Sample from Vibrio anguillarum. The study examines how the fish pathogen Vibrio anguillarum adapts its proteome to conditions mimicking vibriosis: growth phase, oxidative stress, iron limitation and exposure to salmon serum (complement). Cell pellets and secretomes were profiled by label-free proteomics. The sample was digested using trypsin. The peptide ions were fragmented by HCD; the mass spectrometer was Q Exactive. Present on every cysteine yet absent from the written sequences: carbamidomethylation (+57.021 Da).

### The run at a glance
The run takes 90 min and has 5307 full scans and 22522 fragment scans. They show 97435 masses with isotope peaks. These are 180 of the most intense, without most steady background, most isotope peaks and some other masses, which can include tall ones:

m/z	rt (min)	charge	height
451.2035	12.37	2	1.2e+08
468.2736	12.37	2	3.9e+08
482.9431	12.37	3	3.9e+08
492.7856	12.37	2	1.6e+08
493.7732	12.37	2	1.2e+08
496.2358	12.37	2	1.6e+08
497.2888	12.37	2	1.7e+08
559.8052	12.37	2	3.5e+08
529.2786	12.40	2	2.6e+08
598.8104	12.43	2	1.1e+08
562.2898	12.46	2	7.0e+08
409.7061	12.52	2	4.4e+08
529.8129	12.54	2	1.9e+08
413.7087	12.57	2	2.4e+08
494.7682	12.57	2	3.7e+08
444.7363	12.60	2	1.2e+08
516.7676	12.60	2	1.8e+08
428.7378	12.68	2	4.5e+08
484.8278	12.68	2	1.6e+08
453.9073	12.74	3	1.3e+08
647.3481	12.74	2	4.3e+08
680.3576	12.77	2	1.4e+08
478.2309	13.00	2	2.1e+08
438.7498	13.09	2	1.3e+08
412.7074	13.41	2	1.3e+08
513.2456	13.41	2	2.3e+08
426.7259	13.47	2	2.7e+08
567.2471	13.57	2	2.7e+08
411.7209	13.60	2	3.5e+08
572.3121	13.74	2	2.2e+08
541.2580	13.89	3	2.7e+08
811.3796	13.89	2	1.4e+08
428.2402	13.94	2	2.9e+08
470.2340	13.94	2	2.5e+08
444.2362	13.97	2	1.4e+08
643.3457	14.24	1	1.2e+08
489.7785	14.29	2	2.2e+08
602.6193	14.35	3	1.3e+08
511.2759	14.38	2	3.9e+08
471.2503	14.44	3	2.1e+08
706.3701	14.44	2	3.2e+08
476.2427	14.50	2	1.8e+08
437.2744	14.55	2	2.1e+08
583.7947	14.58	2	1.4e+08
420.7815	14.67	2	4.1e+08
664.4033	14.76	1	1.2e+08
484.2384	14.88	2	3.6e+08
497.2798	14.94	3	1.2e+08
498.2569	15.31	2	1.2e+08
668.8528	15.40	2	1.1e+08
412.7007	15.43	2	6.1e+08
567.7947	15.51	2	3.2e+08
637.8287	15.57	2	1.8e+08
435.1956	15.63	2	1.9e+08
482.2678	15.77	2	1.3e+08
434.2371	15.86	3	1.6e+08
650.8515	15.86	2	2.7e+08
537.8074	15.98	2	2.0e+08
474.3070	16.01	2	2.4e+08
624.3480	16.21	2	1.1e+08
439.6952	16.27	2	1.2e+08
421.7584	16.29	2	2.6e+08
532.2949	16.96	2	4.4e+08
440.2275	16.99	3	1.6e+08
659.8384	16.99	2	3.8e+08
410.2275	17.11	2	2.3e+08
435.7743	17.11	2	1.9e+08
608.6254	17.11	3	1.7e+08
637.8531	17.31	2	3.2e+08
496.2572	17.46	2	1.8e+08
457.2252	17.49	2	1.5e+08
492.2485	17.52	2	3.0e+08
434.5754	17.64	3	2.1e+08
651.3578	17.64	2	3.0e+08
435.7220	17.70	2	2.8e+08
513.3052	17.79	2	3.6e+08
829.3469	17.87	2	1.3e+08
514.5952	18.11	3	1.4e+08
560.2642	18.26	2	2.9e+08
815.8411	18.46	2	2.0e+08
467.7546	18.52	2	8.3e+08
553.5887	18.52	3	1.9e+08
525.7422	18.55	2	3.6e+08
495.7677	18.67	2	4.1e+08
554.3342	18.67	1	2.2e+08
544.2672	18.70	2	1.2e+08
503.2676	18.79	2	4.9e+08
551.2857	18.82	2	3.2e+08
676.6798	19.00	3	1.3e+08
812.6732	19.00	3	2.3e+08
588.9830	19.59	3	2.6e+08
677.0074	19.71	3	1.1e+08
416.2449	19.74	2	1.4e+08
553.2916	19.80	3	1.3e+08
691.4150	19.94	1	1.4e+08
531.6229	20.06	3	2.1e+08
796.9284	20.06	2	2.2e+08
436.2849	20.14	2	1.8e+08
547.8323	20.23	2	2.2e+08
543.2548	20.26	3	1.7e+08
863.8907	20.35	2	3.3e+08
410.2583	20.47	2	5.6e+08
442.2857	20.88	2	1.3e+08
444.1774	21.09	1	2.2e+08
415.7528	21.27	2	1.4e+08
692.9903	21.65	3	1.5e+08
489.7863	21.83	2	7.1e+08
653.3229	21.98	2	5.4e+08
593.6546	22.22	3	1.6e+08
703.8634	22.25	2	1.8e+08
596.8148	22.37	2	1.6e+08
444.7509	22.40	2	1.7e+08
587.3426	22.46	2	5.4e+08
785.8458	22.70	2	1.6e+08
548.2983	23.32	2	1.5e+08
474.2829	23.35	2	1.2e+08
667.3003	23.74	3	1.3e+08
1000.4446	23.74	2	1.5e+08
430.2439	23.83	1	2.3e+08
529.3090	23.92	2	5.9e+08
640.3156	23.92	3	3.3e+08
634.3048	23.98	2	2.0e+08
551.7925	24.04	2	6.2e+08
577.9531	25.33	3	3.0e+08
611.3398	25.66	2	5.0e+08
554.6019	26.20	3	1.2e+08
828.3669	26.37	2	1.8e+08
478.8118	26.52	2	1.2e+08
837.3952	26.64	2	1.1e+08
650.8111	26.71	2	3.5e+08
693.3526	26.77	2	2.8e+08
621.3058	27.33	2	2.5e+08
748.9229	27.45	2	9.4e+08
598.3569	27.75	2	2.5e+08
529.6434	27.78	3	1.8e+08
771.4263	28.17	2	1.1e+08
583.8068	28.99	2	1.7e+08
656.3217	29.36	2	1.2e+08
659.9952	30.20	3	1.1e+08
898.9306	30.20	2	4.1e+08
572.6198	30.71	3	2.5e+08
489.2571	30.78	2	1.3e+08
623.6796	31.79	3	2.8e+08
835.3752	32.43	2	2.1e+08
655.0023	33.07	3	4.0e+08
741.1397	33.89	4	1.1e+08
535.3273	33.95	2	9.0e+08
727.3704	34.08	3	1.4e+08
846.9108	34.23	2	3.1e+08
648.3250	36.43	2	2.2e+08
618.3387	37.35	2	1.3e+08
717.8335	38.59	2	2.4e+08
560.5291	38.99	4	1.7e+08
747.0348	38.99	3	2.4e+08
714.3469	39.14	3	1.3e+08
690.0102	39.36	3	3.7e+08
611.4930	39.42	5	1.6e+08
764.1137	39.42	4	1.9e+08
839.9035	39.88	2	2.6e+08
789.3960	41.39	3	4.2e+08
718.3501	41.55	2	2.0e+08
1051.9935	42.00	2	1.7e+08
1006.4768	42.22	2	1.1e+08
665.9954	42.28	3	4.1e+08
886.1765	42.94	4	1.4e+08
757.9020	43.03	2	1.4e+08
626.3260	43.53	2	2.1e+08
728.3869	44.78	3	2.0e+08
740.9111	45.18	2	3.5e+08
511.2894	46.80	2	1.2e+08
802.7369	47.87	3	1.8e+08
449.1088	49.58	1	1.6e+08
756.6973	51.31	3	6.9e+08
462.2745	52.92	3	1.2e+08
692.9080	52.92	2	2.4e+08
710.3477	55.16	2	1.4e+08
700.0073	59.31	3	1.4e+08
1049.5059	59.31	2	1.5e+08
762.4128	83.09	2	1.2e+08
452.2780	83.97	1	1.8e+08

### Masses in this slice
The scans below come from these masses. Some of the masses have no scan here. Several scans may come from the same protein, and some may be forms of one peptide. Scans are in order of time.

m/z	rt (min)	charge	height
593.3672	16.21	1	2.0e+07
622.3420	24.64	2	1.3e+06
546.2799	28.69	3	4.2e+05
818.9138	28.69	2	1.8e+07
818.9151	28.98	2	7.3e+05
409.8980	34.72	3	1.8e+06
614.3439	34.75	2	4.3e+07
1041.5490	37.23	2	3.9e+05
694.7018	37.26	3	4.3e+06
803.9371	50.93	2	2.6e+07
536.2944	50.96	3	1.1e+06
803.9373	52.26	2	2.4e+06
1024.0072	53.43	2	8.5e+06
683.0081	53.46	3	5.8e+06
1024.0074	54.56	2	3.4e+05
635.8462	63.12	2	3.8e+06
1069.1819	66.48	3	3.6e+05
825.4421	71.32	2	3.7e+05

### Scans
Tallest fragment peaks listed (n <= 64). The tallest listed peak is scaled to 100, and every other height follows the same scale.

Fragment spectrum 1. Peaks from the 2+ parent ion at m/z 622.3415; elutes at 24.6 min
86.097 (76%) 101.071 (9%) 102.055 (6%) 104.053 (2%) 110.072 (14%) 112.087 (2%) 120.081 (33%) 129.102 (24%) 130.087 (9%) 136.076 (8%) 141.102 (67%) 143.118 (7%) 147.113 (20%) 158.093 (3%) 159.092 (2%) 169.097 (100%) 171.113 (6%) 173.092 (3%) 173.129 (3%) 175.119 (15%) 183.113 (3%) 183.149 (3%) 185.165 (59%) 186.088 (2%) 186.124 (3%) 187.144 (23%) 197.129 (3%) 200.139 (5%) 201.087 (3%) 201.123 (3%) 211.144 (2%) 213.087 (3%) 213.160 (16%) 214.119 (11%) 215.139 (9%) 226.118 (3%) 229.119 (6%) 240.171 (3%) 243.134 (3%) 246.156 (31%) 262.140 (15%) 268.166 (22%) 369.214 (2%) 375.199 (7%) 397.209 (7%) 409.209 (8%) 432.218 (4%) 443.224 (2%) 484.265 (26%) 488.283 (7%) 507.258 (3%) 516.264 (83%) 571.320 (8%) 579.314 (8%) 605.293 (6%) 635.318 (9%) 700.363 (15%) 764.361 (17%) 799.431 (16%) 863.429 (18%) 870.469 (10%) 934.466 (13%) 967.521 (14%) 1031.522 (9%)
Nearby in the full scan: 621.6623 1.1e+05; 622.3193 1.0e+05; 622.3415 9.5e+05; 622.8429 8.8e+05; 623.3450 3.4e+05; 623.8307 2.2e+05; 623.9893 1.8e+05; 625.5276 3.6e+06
Likeliest peptide: VLPAVEM(+15.99)LEAR (prob. 99%)
Fragment ions: Imm-L/I 86.097; Imm-E 102.055; Imm-M 104.053; Imm-R-NH3 112.087; y(1)-NH3 158.093; y(1) 175.119; a(2) 185.165; b(2) 213.160; y(2) 246.156; PAV internal 268.166; y(3) 375.199; PAVE internal 397.209; y(7)^2 432.218; y(9)-CH4SO^2 484.265; y(4) 488.283; y(9)-H2O^2 507.258; y(9)^2 516.264; y(5)-CH4SO 571.320; y(5) 635.318; y(6)-CH4SO 700.363; y(6) 764.361; y(7)-CH4SO 799.431; y(7) 863.429; y(8)-CH4SO 870.469; y(8) 934.466; y(9)-CH4SO 967.521; y(9) 1031.522

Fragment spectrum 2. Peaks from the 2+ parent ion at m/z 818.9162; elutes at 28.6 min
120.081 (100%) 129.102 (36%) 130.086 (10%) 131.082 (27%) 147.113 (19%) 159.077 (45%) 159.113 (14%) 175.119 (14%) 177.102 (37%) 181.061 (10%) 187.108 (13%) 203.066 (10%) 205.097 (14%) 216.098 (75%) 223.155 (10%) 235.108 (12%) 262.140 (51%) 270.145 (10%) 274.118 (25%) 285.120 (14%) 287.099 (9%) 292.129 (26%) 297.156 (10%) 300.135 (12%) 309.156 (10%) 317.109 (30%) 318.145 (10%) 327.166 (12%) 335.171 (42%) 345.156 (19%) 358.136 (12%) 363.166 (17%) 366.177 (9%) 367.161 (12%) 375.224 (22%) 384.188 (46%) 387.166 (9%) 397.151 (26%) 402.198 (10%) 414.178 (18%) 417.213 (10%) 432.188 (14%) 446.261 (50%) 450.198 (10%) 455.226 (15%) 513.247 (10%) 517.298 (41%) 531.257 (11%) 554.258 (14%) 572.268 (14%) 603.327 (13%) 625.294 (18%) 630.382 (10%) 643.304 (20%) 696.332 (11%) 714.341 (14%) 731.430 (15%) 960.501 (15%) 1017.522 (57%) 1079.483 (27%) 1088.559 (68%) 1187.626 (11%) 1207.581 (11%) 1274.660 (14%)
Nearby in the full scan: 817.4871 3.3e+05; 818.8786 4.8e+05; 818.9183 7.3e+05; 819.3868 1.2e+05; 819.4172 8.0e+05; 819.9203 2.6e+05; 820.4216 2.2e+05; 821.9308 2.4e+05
Likeliest peptide: SAGFSVAGGGDTLAAIDK (prob. 99%)
Fragment ions: Imm-F 120.081; y(1)-H2O 129.102; y(1)-NH3 130.086; a(2) 131.082; y(1) 147.113; b(2) 159.077; SV-CO internal 159.113; GF-CO internal 177.102; SV internal 187.108; GF internal 205.097; b(3) 216.098; FS internal 235.108; y(2) 262.140; GFS-H2O internal 274.118; GGGD internal 287.099; GFS internal 292.129; a(4) 335.171; b(4)-H2O 345.156; b(4) 363.166; y(3) 375.224; b(5)-H2O 432.188; y(4) 446.261; b(5) 450.198; y(5) 517.298; b(6)-H2O 531.257; y(6) 630.382; y(7) 731.430; y(10) 960.501; y(11) 1017.522; y(12) 1088.559; y(13) 1187.626; y(14) 1274.660
Further peaks fit a co-eluting peptide: SDNLKTEMDEWIR, 2+, precursor 818.89. Ions: y(1) 175.119; b(2) 203.066; b(3) 317.109; y(4) 603.327; y(8) 1079.483; y(9) 1207.581

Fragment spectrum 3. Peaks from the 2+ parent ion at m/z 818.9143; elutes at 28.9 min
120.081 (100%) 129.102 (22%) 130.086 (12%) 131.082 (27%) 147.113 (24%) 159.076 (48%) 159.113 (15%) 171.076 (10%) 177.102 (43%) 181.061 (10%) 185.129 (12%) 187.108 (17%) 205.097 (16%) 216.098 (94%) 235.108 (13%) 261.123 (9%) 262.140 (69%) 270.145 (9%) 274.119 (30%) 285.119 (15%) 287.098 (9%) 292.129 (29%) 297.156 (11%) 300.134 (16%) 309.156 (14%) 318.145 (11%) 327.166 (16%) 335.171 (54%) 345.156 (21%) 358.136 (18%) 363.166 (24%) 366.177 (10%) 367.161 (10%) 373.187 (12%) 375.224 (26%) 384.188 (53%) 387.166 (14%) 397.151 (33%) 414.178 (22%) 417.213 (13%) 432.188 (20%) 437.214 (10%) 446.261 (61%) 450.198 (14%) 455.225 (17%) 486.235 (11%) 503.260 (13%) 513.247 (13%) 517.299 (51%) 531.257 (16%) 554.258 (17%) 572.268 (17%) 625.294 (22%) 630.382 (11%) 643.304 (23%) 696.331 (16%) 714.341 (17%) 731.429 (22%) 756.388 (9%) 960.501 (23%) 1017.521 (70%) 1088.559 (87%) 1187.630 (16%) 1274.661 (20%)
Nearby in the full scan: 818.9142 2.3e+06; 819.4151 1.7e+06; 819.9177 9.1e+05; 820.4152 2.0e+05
The same precursor as scan 2 and at about the same time. Shared peaks include scan 2's y(5), y(6), y(7), y(10), y(11), y(12), y(13) and y(14).
Likeliest peptide: SAGFSVAGGGDTLAAIDK (prob. 99%)
Fragment ions: Imm-F 120.081; y(1)-H2O 129.102; y(1)-NH3 130.086; a(2) 131.082; y(1) 147.113; b(2) 159.076; SV-CO internal 159.113; GF-CO internal 177.102; LA internal 185.129; SV internal 187.108; GF internal 205.097; b(3) 216.098; FS internal 235.108; y(2) 262.140; GFS-H2O internal 274.119; GGGD internal 287.098; GFS internal 292.129; a(4) 335.171; b(4)-H2O 345.156; b(4) 363.166; y(3) 375.224; b(5)-H2O 432.188; y(4) 446.261; b(5) 450.198; y(5) 517.299; b(6)-H2O 531.257; y(6) 630.382; y(7) 731.429; y(10) 960.501; y(11) 1017.521; y(12) 1088.559; y(13) 1187.630; y(14) 1274.661

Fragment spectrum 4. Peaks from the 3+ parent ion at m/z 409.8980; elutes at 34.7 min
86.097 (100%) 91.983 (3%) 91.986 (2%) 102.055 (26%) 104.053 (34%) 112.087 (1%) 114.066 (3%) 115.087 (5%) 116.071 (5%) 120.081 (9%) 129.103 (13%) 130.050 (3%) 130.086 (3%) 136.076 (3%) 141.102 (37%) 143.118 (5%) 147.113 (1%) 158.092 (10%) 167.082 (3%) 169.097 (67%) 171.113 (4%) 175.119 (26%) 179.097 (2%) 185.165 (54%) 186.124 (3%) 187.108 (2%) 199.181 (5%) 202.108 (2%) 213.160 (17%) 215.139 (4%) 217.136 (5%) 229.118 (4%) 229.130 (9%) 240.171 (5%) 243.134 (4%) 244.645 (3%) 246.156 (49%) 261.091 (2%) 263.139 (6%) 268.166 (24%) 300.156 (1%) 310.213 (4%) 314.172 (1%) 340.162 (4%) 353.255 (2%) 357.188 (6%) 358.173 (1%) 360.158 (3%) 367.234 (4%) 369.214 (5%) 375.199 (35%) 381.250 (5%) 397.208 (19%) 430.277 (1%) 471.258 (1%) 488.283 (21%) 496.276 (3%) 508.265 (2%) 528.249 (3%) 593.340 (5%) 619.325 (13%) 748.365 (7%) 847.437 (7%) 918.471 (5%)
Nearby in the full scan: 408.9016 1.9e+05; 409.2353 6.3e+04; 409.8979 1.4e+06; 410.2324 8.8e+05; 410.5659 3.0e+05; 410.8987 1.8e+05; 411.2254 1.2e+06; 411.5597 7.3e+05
Against scan 1, the neutral mass is about 16.00 Da lighter. Recurring here: scan 1's b(2), y(1), y(2), y(3) and y(4). Moved by the same mass, divided by the ion's charge: that scan's y(5) to 619.325, y(6) to 748.365, y(7) to 847.437, y(8) to 918.471, y(9)^2 to 508.265.
Likeliest peptide: VLPAVEMLEAR (prob. 99%)
Fragment ions: Imm-L/I 86.097; Imm-E 102.055; Imm-M 104.053; Imm-R-NH3 112.087; PA-CO internal 141.102; AV-CO internal 143.118; y(1)-NH3 158.092; PA internal 169.097; AV internal 171.113; y(1) 175.119; y(3)-H2O^2 179.097; a(2) 185.165; b(2) 213.160; LE-CO internal 215.139; VE internal 229.118; y(2)-NH3 229.130; LE internal 243.134; y(4)^2 244.645; y(2) 246.156; EM internal 261.091; PAV internal 268.166; AVE internal 300.156; b(3) 310.213; LEA internal 314.172; a(4) 353.255; y(3)-H2O 357.188; y(3)-NH3 358.173; VEM internal 360.158; y(3) 375.199; b(4) 381.250; PAVE internal 397.208; y(4)-NH3 471.258; y(4) 488.283; y(9)^2 508.265; PAVEM internal 528.249; y(5) 619.325; y(6) 748.365; y(7) 847.437; y(8) 918.471

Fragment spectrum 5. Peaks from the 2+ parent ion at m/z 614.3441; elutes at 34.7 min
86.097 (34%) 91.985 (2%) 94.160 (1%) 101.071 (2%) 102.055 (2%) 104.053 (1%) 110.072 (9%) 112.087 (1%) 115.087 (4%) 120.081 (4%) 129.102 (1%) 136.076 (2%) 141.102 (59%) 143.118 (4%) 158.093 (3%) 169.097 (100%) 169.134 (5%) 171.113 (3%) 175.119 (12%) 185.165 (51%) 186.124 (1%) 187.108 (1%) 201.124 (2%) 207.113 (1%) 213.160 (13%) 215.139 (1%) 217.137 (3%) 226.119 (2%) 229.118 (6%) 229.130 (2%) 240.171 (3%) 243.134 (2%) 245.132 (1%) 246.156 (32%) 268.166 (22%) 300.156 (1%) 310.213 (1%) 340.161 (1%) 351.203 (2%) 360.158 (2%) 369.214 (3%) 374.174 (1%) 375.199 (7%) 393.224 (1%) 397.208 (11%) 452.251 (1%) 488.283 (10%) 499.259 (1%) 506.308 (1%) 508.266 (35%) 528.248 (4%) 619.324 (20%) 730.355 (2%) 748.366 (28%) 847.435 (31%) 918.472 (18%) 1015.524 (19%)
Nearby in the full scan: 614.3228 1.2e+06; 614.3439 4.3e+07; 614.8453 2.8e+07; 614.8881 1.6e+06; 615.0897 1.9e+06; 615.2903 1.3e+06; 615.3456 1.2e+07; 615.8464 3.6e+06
Same neutral mass as scan 4, in a different charge state and at about the same time. The peaks in common include that scan's y(2), y(3), y(4), y(5), y(6), y(7), y(8) and y(9)^2.
Likeliest peptide: VLPAVEMLEAR (prob. 99%)
Fragment ions: Imm-L/I 86.097; Imm-E 102.055; Imm-M 104.053; Imm-R-NH3 112.087; PA-CO internal 141.102; AV-CO internal 143.118; y(1)-NH3 158.093; PA internal 169.097; AV internal 171.113; y(1) 175.119; a(2) 185.165; VE-CO internal 201.124; b(2) 213.160; LE-CO internal 215.139; ML-CO internal 217.137; VE internal 229.118; y(2)-NH3 229.130; LE internal 243.134; ML internal 245.132; y(2) 246.156; PAV internal 268.166; AVE internal 300.156; b(3) 310.213; VEM internal 360.158; EML internal 374.174; y(3) 375.199; PAVE internal 397.208; y(4) 488.283; y(9)-H2O^2 499.259; y(9)^2 508.266; PAVEM internal 528.248; y(5) 619.324; y(6)-H2O 730.355; y(6) 748.366; y(7) 847.435; y(8) 918.472; y(9) 1015.524

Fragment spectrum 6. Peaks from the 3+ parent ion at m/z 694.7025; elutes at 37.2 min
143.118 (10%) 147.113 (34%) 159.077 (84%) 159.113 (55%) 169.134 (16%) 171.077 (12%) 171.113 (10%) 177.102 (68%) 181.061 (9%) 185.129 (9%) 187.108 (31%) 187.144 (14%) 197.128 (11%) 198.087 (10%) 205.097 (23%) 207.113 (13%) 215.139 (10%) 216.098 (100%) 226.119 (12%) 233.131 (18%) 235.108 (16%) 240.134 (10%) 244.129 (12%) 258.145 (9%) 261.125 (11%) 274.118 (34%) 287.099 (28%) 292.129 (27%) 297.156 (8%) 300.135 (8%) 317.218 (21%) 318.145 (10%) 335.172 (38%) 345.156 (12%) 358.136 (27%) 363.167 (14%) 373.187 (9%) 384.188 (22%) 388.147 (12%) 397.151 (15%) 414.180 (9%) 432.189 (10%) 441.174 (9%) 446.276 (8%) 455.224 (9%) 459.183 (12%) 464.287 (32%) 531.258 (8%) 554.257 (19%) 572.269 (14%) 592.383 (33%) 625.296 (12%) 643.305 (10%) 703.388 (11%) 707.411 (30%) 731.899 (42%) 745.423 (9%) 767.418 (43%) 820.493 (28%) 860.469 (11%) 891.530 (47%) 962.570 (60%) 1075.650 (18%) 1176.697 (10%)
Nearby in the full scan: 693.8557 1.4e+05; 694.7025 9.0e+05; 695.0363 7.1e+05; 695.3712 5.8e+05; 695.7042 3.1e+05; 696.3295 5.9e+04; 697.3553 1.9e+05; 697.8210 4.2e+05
Compared with scan 2, this peptide measures about 445.27 Da heavier. The peaks in common include scan 2's b(2), b(3), b(4) and y(1). Moved by the same mass: that scan's y(2) to 707.411 (y(6) here), y(3) to 820.493 (y(7) here), y(4) to 891.530 (y(8) here), y(5) to 962.570 (y(9) here), y(6) to 1075.650 (y(10) here).
Likeliest peptide: SAGFSVAGGGDTLAAIDKFGIK (prob. 99%)
Fragment ions: VA-CO internal 143.118; y(1) 147.113; b(2) 159.077; y(3)^2 159.113; VA internal 171.113; GF-CO internal 177.102; LA internal 185.129; SV internal 187.108; TL-CO internal 187.144; TL-H2O internal 197.128; b(3)-H2O 198.087; GF internal 205.097; FS-CO internal 207.113; TL internal 215.139; b(3) 216.098; FS internal 235.108; SVA-H2O internal 240.134; DK internal 244.129; SVA internal 258.145; GFS-H2O internal 274.118; GGGD internal 287.099; GFS internal 292.129; y(3) 317.218; a(4) 335.172; b(4)-H2O 345.156; b(4) 363.167; b(5)-H2O 432.189; y(4)-H2O 446.276; y(4) 464.287; b(6)-H2O 531.258; y(5) 592.383; y(14)^2 703.388; y(6) 707.411; y(15)^2 731.899; y(16)^2 767.418; y(7) 820.493; y(18)^2 860.469; y(8) 891.530; y(9) 962.570; y(10) 1075.650; y(11) 1176.697

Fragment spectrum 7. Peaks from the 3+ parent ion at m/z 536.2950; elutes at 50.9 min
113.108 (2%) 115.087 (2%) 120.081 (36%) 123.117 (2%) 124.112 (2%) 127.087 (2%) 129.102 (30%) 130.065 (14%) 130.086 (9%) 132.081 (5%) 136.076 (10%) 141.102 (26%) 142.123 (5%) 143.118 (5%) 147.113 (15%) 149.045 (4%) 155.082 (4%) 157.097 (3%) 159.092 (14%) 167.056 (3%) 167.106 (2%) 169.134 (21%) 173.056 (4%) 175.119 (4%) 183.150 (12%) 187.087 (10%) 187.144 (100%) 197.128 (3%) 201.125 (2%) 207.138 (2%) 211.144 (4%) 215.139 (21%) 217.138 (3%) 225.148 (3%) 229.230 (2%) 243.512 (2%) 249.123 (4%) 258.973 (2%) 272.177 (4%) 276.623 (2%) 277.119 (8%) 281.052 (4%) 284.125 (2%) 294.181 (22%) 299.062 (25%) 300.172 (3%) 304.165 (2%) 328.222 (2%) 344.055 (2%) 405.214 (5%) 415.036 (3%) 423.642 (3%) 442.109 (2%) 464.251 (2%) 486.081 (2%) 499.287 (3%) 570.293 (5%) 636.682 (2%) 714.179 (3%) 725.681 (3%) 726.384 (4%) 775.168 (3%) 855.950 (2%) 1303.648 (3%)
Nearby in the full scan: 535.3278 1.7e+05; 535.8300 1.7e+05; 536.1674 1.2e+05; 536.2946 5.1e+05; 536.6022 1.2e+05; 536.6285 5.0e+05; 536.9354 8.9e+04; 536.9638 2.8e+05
Likeliest peptide: TILWNGPVGVFEFK (prob. 90%)
Fragment ions: Imm-F 120.081; GP-CO internal 127.087; y(1)-H2O 129.102; y(1)-NH3 130.086; y(1) 147.113; GP internal 155.082; VG internal 157.097; Imm-W 159.092; a(2) 187.144; b(2)-H2O 197.128; b(2) 215.139; FE-CO internal 249.123; LW-CO internal 272.177; FE internal 277.119; y(2) 294.181; LW internal 300.172; GVF internal 304.165; b(3) 328.222; y(3)-H2O 405.214; y(4) 570.293; y(6) 726.384

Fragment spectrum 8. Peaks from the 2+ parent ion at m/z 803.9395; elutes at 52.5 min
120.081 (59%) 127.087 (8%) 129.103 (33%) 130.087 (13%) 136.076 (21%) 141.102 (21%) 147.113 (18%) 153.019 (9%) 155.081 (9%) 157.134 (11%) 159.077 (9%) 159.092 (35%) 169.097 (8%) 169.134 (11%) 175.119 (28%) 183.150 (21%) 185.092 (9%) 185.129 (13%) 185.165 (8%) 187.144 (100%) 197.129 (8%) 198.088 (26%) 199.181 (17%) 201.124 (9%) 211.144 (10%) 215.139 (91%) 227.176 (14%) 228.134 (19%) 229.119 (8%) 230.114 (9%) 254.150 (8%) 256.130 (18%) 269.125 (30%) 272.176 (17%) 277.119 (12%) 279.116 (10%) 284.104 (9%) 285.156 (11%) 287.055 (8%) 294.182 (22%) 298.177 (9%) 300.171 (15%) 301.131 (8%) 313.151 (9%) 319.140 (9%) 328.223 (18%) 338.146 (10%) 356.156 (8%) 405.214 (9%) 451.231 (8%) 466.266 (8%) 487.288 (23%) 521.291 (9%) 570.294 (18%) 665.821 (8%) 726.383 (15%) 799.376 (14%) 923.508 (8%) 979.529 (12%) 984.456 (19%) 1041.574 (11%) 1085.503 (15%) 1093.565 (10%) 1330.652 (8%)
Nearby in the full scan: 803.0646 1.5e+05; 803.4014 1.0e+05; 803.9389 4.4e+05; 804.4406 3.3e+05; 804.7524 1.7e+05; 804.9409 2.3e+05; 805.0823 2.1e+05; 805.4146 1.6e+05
Same neutral mass as scan 7, at another charge, but 2 min later. Recurring here: that scan's b(2), b(3), y(1), y(2), y(4) and y(6).
Likeliest peptide: TILWNGPVGVFEFK (prob. 99%)
Fragment ions: Imm-F 120.081; y(1)-H2O 129.103; y(1)-NH3 130.087; y(1) 147.113; Imm-W 159.092; a(2) 187.144; b(2)-H2O 197.129; b(2) 215.139; GPV internal 254.150; NGP internal 269.125; y(2) 294.182; b(3) 328.223; y(3)-H2O 405.214; y(4) 570.294; y(6) 726.383; y(9) 979.529; y(10) 1093.565
Further peaks fit a co-eluting peptide: INGFVEPSLVSALTGQGYQFER, 3+, precursor 804.75. Ions: y(1) 175.119; b(2) 228.134; b(3) 285.156; y(3) 451.231; y(6) 799.376; y(8) 984.456; y(9) 1085.503

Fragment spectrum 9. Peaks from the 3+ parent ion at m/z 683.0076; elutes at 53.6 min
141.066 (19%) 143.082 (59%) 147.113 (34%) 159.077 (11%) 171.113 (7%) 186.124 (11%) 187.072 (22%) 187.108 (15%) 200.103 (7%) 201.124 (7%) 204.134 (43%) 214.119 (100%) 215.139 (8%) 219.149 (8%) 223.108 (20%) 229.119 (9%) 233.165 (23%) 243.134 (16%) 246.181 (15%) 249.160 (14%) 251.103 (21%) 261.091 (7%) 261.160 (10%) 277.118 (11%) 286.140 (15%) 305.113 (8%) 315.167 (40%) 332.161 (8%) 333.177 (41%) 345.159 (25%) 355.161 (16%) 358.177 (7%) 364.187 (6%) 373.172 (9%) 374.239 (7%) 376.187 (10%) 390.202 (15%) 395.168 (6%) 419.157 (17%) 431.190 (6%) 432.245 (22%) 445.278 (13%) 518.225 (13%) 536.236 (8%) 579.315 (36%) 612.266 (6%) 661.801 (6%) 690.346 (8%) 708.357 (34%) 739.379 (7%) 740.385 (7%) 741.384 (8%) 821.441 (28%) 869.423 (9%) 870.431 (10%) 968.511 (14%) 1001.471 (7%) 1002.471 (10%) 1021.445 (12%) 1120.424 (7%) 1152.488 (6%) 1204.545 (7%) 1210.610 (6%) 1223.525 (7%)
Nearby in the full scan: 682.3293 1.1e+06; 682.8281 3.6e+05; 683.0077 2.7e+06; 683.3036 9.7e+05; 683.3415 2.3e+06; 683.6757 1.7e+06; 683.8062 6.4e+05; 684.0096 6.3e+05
Likeliest peptide: ADVSYISTGGGAFLEFVEGK (prob. 99%)
Fragment ions: y(1) 147.113; a(2) 159.077; y(2)-H2O 186.124; b(2) 187.072; y(2)-NH3 187.108; IS internal 201.124; y(2) 204.134; LE-CO internal 215.139; SY-CO internal 223.108; VE internal 229.119; FL-CO internal 233.165; LE internal 243.134; SY internal 251.103; FL internal 261.160; EF internal 277.118; b(3) 286.140; y(3)-H2O 315.167; y(3) 333.177; b(4)-H2O 355.161; EFV-H2O internal 358.177; SYI internal 364.187; b(4) 373.172; EFV internal 376.187; FLE internal 390.202; y(4) 432.245; b(5)-H2O 518.225; b(5) 536.236; y(5) 579.315; y(6)-H2O 690.346; y(6) 708.357; y(7) 821.441; y(8) 968.511; y(12) 1210.610

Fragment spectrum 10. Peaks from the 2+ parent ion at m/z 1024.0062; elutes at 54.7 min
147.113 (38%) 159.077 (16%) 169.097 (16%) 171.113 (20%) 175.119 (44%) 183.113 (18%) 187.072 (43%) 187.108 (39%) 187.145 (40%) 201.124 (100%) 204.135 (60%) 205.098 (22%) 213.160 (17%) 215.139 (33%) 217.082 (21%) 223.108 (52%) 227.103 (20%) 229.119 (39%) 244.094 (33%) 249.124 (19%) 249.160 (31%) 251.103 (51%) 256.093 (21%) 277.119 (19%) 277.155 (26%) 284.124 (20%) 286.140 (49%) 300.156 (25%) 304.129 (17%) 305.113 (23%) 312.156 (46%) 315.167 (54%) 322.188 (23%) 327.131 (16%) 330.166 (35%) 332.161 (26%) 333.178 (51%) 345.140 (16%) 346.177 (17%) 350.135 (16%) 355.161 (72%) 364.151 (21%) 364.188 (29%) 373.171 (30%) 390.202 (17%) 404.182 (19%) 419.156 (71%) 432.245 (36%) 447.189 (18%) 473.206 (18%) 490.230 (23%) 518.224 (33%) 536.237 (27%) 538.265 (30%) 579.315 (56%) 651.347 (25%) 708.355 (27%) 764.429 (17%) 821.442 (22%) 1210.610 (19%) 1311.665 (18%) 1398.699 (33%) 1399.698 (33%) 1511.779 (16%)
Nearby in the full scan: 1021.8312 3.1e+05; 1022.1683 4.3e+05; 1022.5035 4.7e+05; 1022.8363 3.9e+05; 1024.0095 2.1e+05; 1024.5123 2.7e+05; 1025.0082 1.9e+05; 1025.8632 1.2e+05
Same neutral mass as scan 9, in a different charge state. Recurring here: scan 9's y(1), y(2), y(3), y(4), y(5), y(6), y(7) and y(12).
Likeliest peptide: ADVSYISTGGGAFLEFVEGK (prob. 99%)
Fragment ions: y(1) 147.113; a(2) 159.077; b(2) 187.072; y(2)-NH3 187.108; y(2) 204.135; b(3) 286.140; y(3)-H2O 315.167; y(3) 333.178; SYI-H2O internal 346.177; b(4)-H2O 355.161; SYI internal 364.188; b(4) 373.171; FLE internal 390.202; y(4) 432.245; b(5)-H2O 518.224; b(5) 536.237; y(5) 579.315; y(6) 708.355; y(7) 821.442; y(12) 1210.610; y(13) 1311.665; y(14) 1398.699; y(14) isotope 1399.698; y(15) 1511.779

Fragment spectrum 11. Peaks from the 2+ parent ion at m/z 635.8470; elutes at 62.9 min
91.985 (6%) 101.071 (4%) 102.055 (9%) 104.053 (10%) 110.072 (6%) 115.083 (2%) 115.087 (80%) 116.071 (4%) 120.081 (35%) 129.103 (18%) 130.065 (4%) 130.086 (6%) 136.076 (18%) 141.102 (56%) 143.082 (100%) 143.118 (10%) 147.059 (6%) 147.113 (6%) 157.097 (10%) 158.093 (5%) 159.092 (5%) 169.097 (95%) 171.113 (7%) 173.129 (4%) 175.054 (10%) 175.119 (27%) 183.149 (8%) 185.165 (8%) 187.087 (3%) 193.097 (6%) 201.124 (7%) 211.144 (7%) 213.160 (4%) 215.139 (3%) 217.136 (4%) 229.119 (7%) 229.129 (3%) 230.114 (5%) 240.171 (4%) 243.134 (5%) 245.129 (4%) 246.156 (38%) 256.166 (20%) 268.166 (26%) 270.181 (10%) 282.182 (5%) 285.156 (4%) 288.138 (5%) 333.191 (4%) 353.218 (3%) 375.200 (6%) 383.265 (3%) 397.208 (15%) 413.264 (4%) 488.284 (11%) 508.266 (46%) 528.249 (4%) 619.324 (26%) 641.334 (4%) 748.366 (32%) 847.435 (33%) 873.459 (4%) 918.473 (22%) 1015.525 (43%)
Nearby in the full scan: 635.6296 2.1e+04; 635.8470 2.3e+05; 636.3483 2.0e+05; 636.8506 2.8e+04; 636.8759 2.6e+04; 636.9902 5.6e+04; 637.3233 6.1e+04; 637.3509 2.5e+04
Compared with scan 5, this peptide measures about 43.01 Da heavier. Shared peaks include that scan's y(3), y(4), y(5), y(6), y(7), y(8), y(9) and y(9)^2. Shifted by that mass: scan 5's b(2) to 256.166, b(3) to 353.218.
Likeliest peptide: (+43.01)-VLPAVEMLEAR (prob. 85%)
Fragment ions: Imm-E 102.055; Imm-M 104.053; a(1) 115.087; PA-CO internal 141.102; b(1) 143.082; AV-CO internal 143.118; y(1)-NH3 158.093; PA internal 169.097; AV internal 171.113; y(1) 175.119; LP-CO internal 183.149; VE-CO internal 201.124; LP internal 211.144; LE-CO internal 215.139; VE internal 229.119; y(2)-NH3 229.129; LE internal 243.134; y(2) 246.156; b(2) 256.166; PAV internal 268.166; LPA internal 282.182; b(3) 353.218; y(3) 375.200; PAVE internal 397.208; y(4) 488.284; y(9)^2 508.266; PAVEM internal 528.249; y(5) 619.324; PAVEML internal 641.334; y(6) 748.366; y(7) 847.435; y(8) 918.473; y(9) 1015.525

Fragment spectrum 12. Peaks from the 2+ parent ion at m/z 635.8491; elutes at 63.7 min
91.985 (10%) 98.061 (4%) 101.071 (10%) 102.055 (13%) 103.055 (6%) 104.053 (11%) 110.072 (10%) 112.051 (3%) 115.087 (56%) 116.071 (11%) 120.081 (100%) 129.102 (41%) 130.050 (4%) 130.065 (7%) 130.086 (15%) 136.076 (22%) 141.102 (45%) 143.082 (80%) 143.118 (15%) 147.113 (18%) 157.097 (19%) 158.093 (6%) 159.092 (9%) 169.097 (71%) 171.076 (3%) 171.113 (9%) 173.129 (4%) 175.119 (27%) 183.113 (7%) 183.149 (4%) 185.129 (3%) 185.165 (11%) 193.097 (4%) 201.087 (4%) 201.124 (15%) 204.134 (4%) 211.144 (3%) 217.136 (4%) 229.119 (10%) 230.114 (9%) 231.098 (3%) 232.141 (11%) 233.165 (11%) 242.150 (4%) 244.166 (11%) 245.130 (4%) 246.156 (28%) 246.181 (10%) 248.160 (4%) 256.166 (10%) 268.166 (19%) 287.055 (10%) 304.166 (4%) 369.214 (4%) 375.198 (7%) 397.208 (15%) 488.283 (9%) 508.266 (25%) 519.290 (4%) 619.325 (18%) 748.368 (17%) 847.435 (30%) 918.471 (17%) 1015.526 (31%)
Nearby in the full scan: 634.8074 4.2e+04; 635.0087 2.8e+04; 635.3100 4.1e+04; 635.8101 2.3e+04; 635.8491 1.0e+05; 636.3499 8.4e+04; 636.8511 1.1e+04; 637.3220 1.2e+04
The same precursor as scan 11. Shared peaks include that scan's y(3), y(4), y(5), y(6), y(7), y(8), y(9) and y(9)^2.
Likeliest peptide: (+43.01)-VLPAVEMLEAR (prob. 85%)
Fragment ions: Imm-E 102.055; Imm-M 104.053; a(1) 115.087; b(1) 143.082; y(1)-NH3 158.093; y(1) 175.119; y(2) 246.156; b(2) 256.166; PAV internal 268.166; y(3) 375.198; PAVE internal 397.208; y(4) 488.283; y(9)^2 508.266; y(5) 619.325; y(6) 748.368; y(7) 847.435; y(8) 918.471; y(9) 1015.526

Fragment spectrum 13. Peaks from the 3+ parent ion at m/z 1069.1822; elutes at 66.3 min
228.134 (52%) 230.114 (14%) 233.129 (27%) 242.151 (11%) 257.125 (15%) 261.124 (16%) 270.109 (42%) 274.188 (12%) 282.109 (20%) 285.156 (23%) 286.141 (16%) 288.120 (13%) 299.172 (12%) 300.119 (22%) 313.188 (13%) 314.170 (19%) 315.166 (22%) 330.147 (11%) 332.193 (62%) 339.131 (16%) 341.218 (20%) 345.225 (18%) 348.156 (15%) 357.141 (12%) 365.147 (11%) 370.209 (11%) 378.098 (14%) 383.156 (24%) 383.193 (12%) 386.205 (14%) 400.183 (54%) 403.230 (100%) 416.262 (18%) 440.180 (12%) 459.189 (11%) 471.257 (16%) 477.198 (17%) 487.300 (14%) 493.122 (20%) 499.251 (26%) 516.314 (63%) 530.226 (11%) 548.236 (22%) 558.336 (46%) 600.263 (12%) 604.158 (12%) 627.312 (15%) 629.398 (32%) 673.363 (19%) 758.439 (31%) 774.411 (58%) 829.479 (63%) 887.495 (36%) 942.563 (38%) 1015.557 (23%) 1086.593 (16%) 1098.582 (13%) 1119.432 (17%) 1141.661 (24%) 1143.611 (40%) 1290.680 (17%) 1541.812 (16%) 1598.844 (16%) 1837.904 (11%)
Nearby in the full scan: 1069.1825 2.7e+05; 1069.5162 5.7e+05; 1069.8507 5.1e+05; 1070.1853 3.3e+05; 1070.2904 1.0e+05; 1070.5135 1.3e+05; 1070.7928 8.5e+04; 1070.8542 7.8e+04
Likeliest peptide: NVADVQDDDM(+15.99)IFDLGPDSTAQLAEIIANAK (prob. 99%)
Fragment ions: VQ internal 228.134; QL internal 242.151; ANA internal 257.125; GPD internal 270.109; PDS-H2O internal 282.109; b(3) 285.156; VAD internal 286.141; IAN internal 299.172; PDS internal 300.119; AQL internal 313.188; LAE internal 314.170; y(3)-NH3 315.166; y(3) 332.193; GPDS internal 357.141; IANA internal 370.209; DDM(+15.99) internal 378.098; b(4)-NH3 383.156; DLGP internal 383.193; y(4)-NH3 386.205; b(4) 400.183; y(4) 403.230; a(5) 471.257; DDDM(+15.99) internal 493.122; b(5) 499.251; y(5) 516.314; PDSTAQ internal 600.263; b(6) 627.312; y(6) 629.398; y(7) 758.439; y(8) 829.479; y(9) 942.563; b(10) 1119.432; y(11) 1141.661; y(15) 1541.812; y(16) 1598.844

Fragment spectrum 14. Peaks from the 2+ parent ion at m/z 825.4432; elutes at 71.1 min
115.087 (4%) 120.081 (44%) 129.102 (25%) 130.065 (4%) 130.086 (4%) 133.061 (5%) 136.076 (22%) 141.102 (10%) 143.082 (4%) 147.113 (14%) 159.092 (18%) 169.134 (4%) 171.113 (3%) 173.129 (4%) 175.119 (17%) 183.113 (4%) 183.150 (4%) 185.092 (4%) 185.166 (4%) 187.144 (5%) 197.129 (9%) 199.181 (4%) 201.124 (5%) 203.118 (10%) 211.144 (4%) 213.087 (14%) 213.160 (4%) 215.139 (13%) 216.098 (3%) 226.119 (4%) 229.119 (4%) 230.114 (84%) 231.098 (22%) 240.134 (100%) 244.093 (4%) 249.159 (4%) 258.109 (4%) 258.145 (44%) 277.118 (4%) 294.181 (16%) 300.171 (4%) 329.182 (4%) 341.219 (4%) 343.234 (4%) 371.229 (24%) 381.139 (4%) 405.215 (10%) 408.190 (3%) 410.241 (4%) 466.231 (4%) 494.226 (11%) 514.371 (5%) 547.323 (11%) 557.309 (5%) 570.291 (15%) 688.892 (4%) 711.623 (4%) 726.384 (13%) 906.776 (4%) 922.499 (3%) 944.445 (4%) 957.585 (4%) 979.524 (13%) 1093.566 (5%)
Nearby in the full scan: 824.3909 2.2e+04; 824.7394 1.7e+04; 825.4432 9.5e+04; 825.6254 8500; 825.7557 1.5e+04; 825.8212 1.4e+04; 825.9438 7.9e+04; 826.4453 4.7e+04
Relative to scan 8, the neutral mass is about 43.01 Da heavier. Shared peaks include scan 8's y(1), y(2), y(4), y(6), y(9) and y(10). Shifted by that mass: scan 8's b(2) to 258.145, b(3) to 371.229.
Likeliest peptide: (+43.01)-TILWNGPVGVFEFK (prob. 90%)
Fragment ions: Imm-F 120.081; y(1)-H2O 129.102; y(1)-NH3 130.086; y(1) 147.113; Imm-W 159.092; PV-CO internal 169.134; PV internal 197.129; b(2)-H2O 240.134; b(2) 258.145; FE internal 277.118; y(2) 294.181; LW internal 300.171; a(3) 343.234; b(3) 371.229; y(3)-H2O 405.215; b(4) 557.309; y(4) 570.291; y(6) 726.384; y(8) 922.499; y(9) 979.524; y(10) 1093.566

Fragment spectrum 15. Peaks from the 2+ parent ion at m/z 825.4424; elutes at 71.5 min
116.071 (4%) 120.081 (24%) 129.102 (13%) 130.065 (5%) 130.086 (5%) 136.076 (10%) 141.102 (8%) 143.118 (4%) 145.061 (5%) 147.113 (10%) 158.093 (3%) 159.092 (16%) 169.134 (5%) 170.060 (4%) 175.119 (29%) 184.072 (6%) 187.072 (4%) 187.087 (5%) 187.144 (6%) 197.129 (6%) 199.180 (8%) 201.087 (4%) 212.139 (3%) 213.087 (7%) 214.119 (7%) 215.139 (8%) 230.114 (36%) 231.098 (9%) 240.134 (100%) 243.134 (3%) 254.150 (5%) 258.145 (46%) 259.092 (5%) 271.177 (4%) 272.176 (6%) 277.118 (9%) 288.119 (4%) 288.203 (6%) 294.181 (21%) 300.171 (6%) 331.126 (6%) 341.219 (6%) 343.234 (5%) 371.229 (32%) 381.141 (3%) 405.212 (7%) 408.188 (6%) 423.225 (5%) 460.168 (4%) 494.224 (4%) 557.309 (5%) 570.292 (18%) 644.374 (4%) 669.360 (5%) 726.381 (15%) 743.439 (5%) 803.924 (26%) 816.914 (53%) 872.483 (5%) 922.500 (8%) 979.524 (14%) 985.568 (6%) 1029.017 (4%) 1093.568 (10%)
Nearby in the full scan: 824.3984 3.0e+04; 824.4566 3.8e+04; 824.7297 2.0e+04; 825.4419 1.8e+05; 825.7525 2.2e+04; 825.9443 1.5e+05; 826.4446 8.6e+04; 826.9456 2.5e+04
Same precursor as scan 14 and at about the same time. Recurring here: scan 14's b(4), y(1), y(2), y(4), y(6), y(8), y(9) and y(10).
Likeliest peptide: (+43.01)-TILWNGPVGVFEFK (prob. 90%)
Fragment ions: Imm-F 120.081; y(1)-H2O 129.102; y(1)-NH3 130.086; b(1) 145.061; y(1) 147.113; Imm-W 159.092; PV-CO internal 169.134; PV internal 197.129; b(2)-H2O 240.134; GPV internal 254.150; b(2) 258.145; LW-CO internal 272.176; FE internal 277.118; y(2) 294.181; LW internal 300.171; a(3) 343.234; b(3) 371.229; y(3)-H2O 405.212; y(3) 423.225; b(4) 557.309; y(4) 570.292; y(5) 669.360; y(6) 726.381; y(8) 922.500; y(9) 979.524; y(10) 1093.568

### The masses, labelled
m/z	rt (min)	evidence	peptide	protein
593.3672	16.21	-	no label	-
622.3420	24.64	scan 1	VLPAVEM(+15.99)LEAR	pgk
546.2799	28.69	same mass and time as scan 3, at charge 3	SAGFSVAGGGDTLAAIDK	pgk
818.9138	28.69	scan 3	SAGFSVAGGGDTLAAIDK	pgk
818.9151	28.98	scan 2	SAGFSVAGGGDTLAAIDK	pgk
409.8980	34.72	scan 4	VLPAVEMLEAR	pgk
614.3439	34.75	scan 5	VLPAVEMLEAR	pgk
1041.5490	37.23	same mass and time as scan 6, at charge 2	SAGFSVAGGGDTLAAIDKFGIK	pgk
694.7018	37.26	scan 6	SAGFSVAGGGDTLAAIDKFGIK	pgk
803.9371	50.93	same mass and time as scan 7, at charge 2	TILWNGPVGVFEFK	pgk
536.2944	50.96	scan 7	TILWNGPVGVFEFK	pgk
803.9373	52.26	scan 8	TILWNGPVGVFEFK	pgk
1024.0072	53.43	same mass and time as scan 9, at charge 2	ADVSYISTGGGAFLEFVEGK	pgk
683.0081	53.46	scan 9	ADVSYISTGGGAFLEFVEGK	pgk
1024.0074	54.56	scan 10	ADVSYISTGGGAFLEFVEGK	pgk
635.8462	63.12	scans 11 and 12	(+43.01)-VLPAVEMLEAR	pgk
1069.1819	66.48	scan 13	NVADVQDDDM(+15.99)IFDLGPDSTAQLAEIIANAK	pgk
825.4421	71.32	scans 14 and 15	(+43.01)-TILWNGPVGVFEFK	pgk

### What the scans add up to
- Scans 1, 2, 3, 4, 5, 6, 7, 8, 9, 10, 11, 12, 13, 14 and 15: 6 peptides of Phosphoglycerate kinase (pgk, A0A1Q1HKM5). These scans cover residues 273-316 and 332-384 of its 387 residues.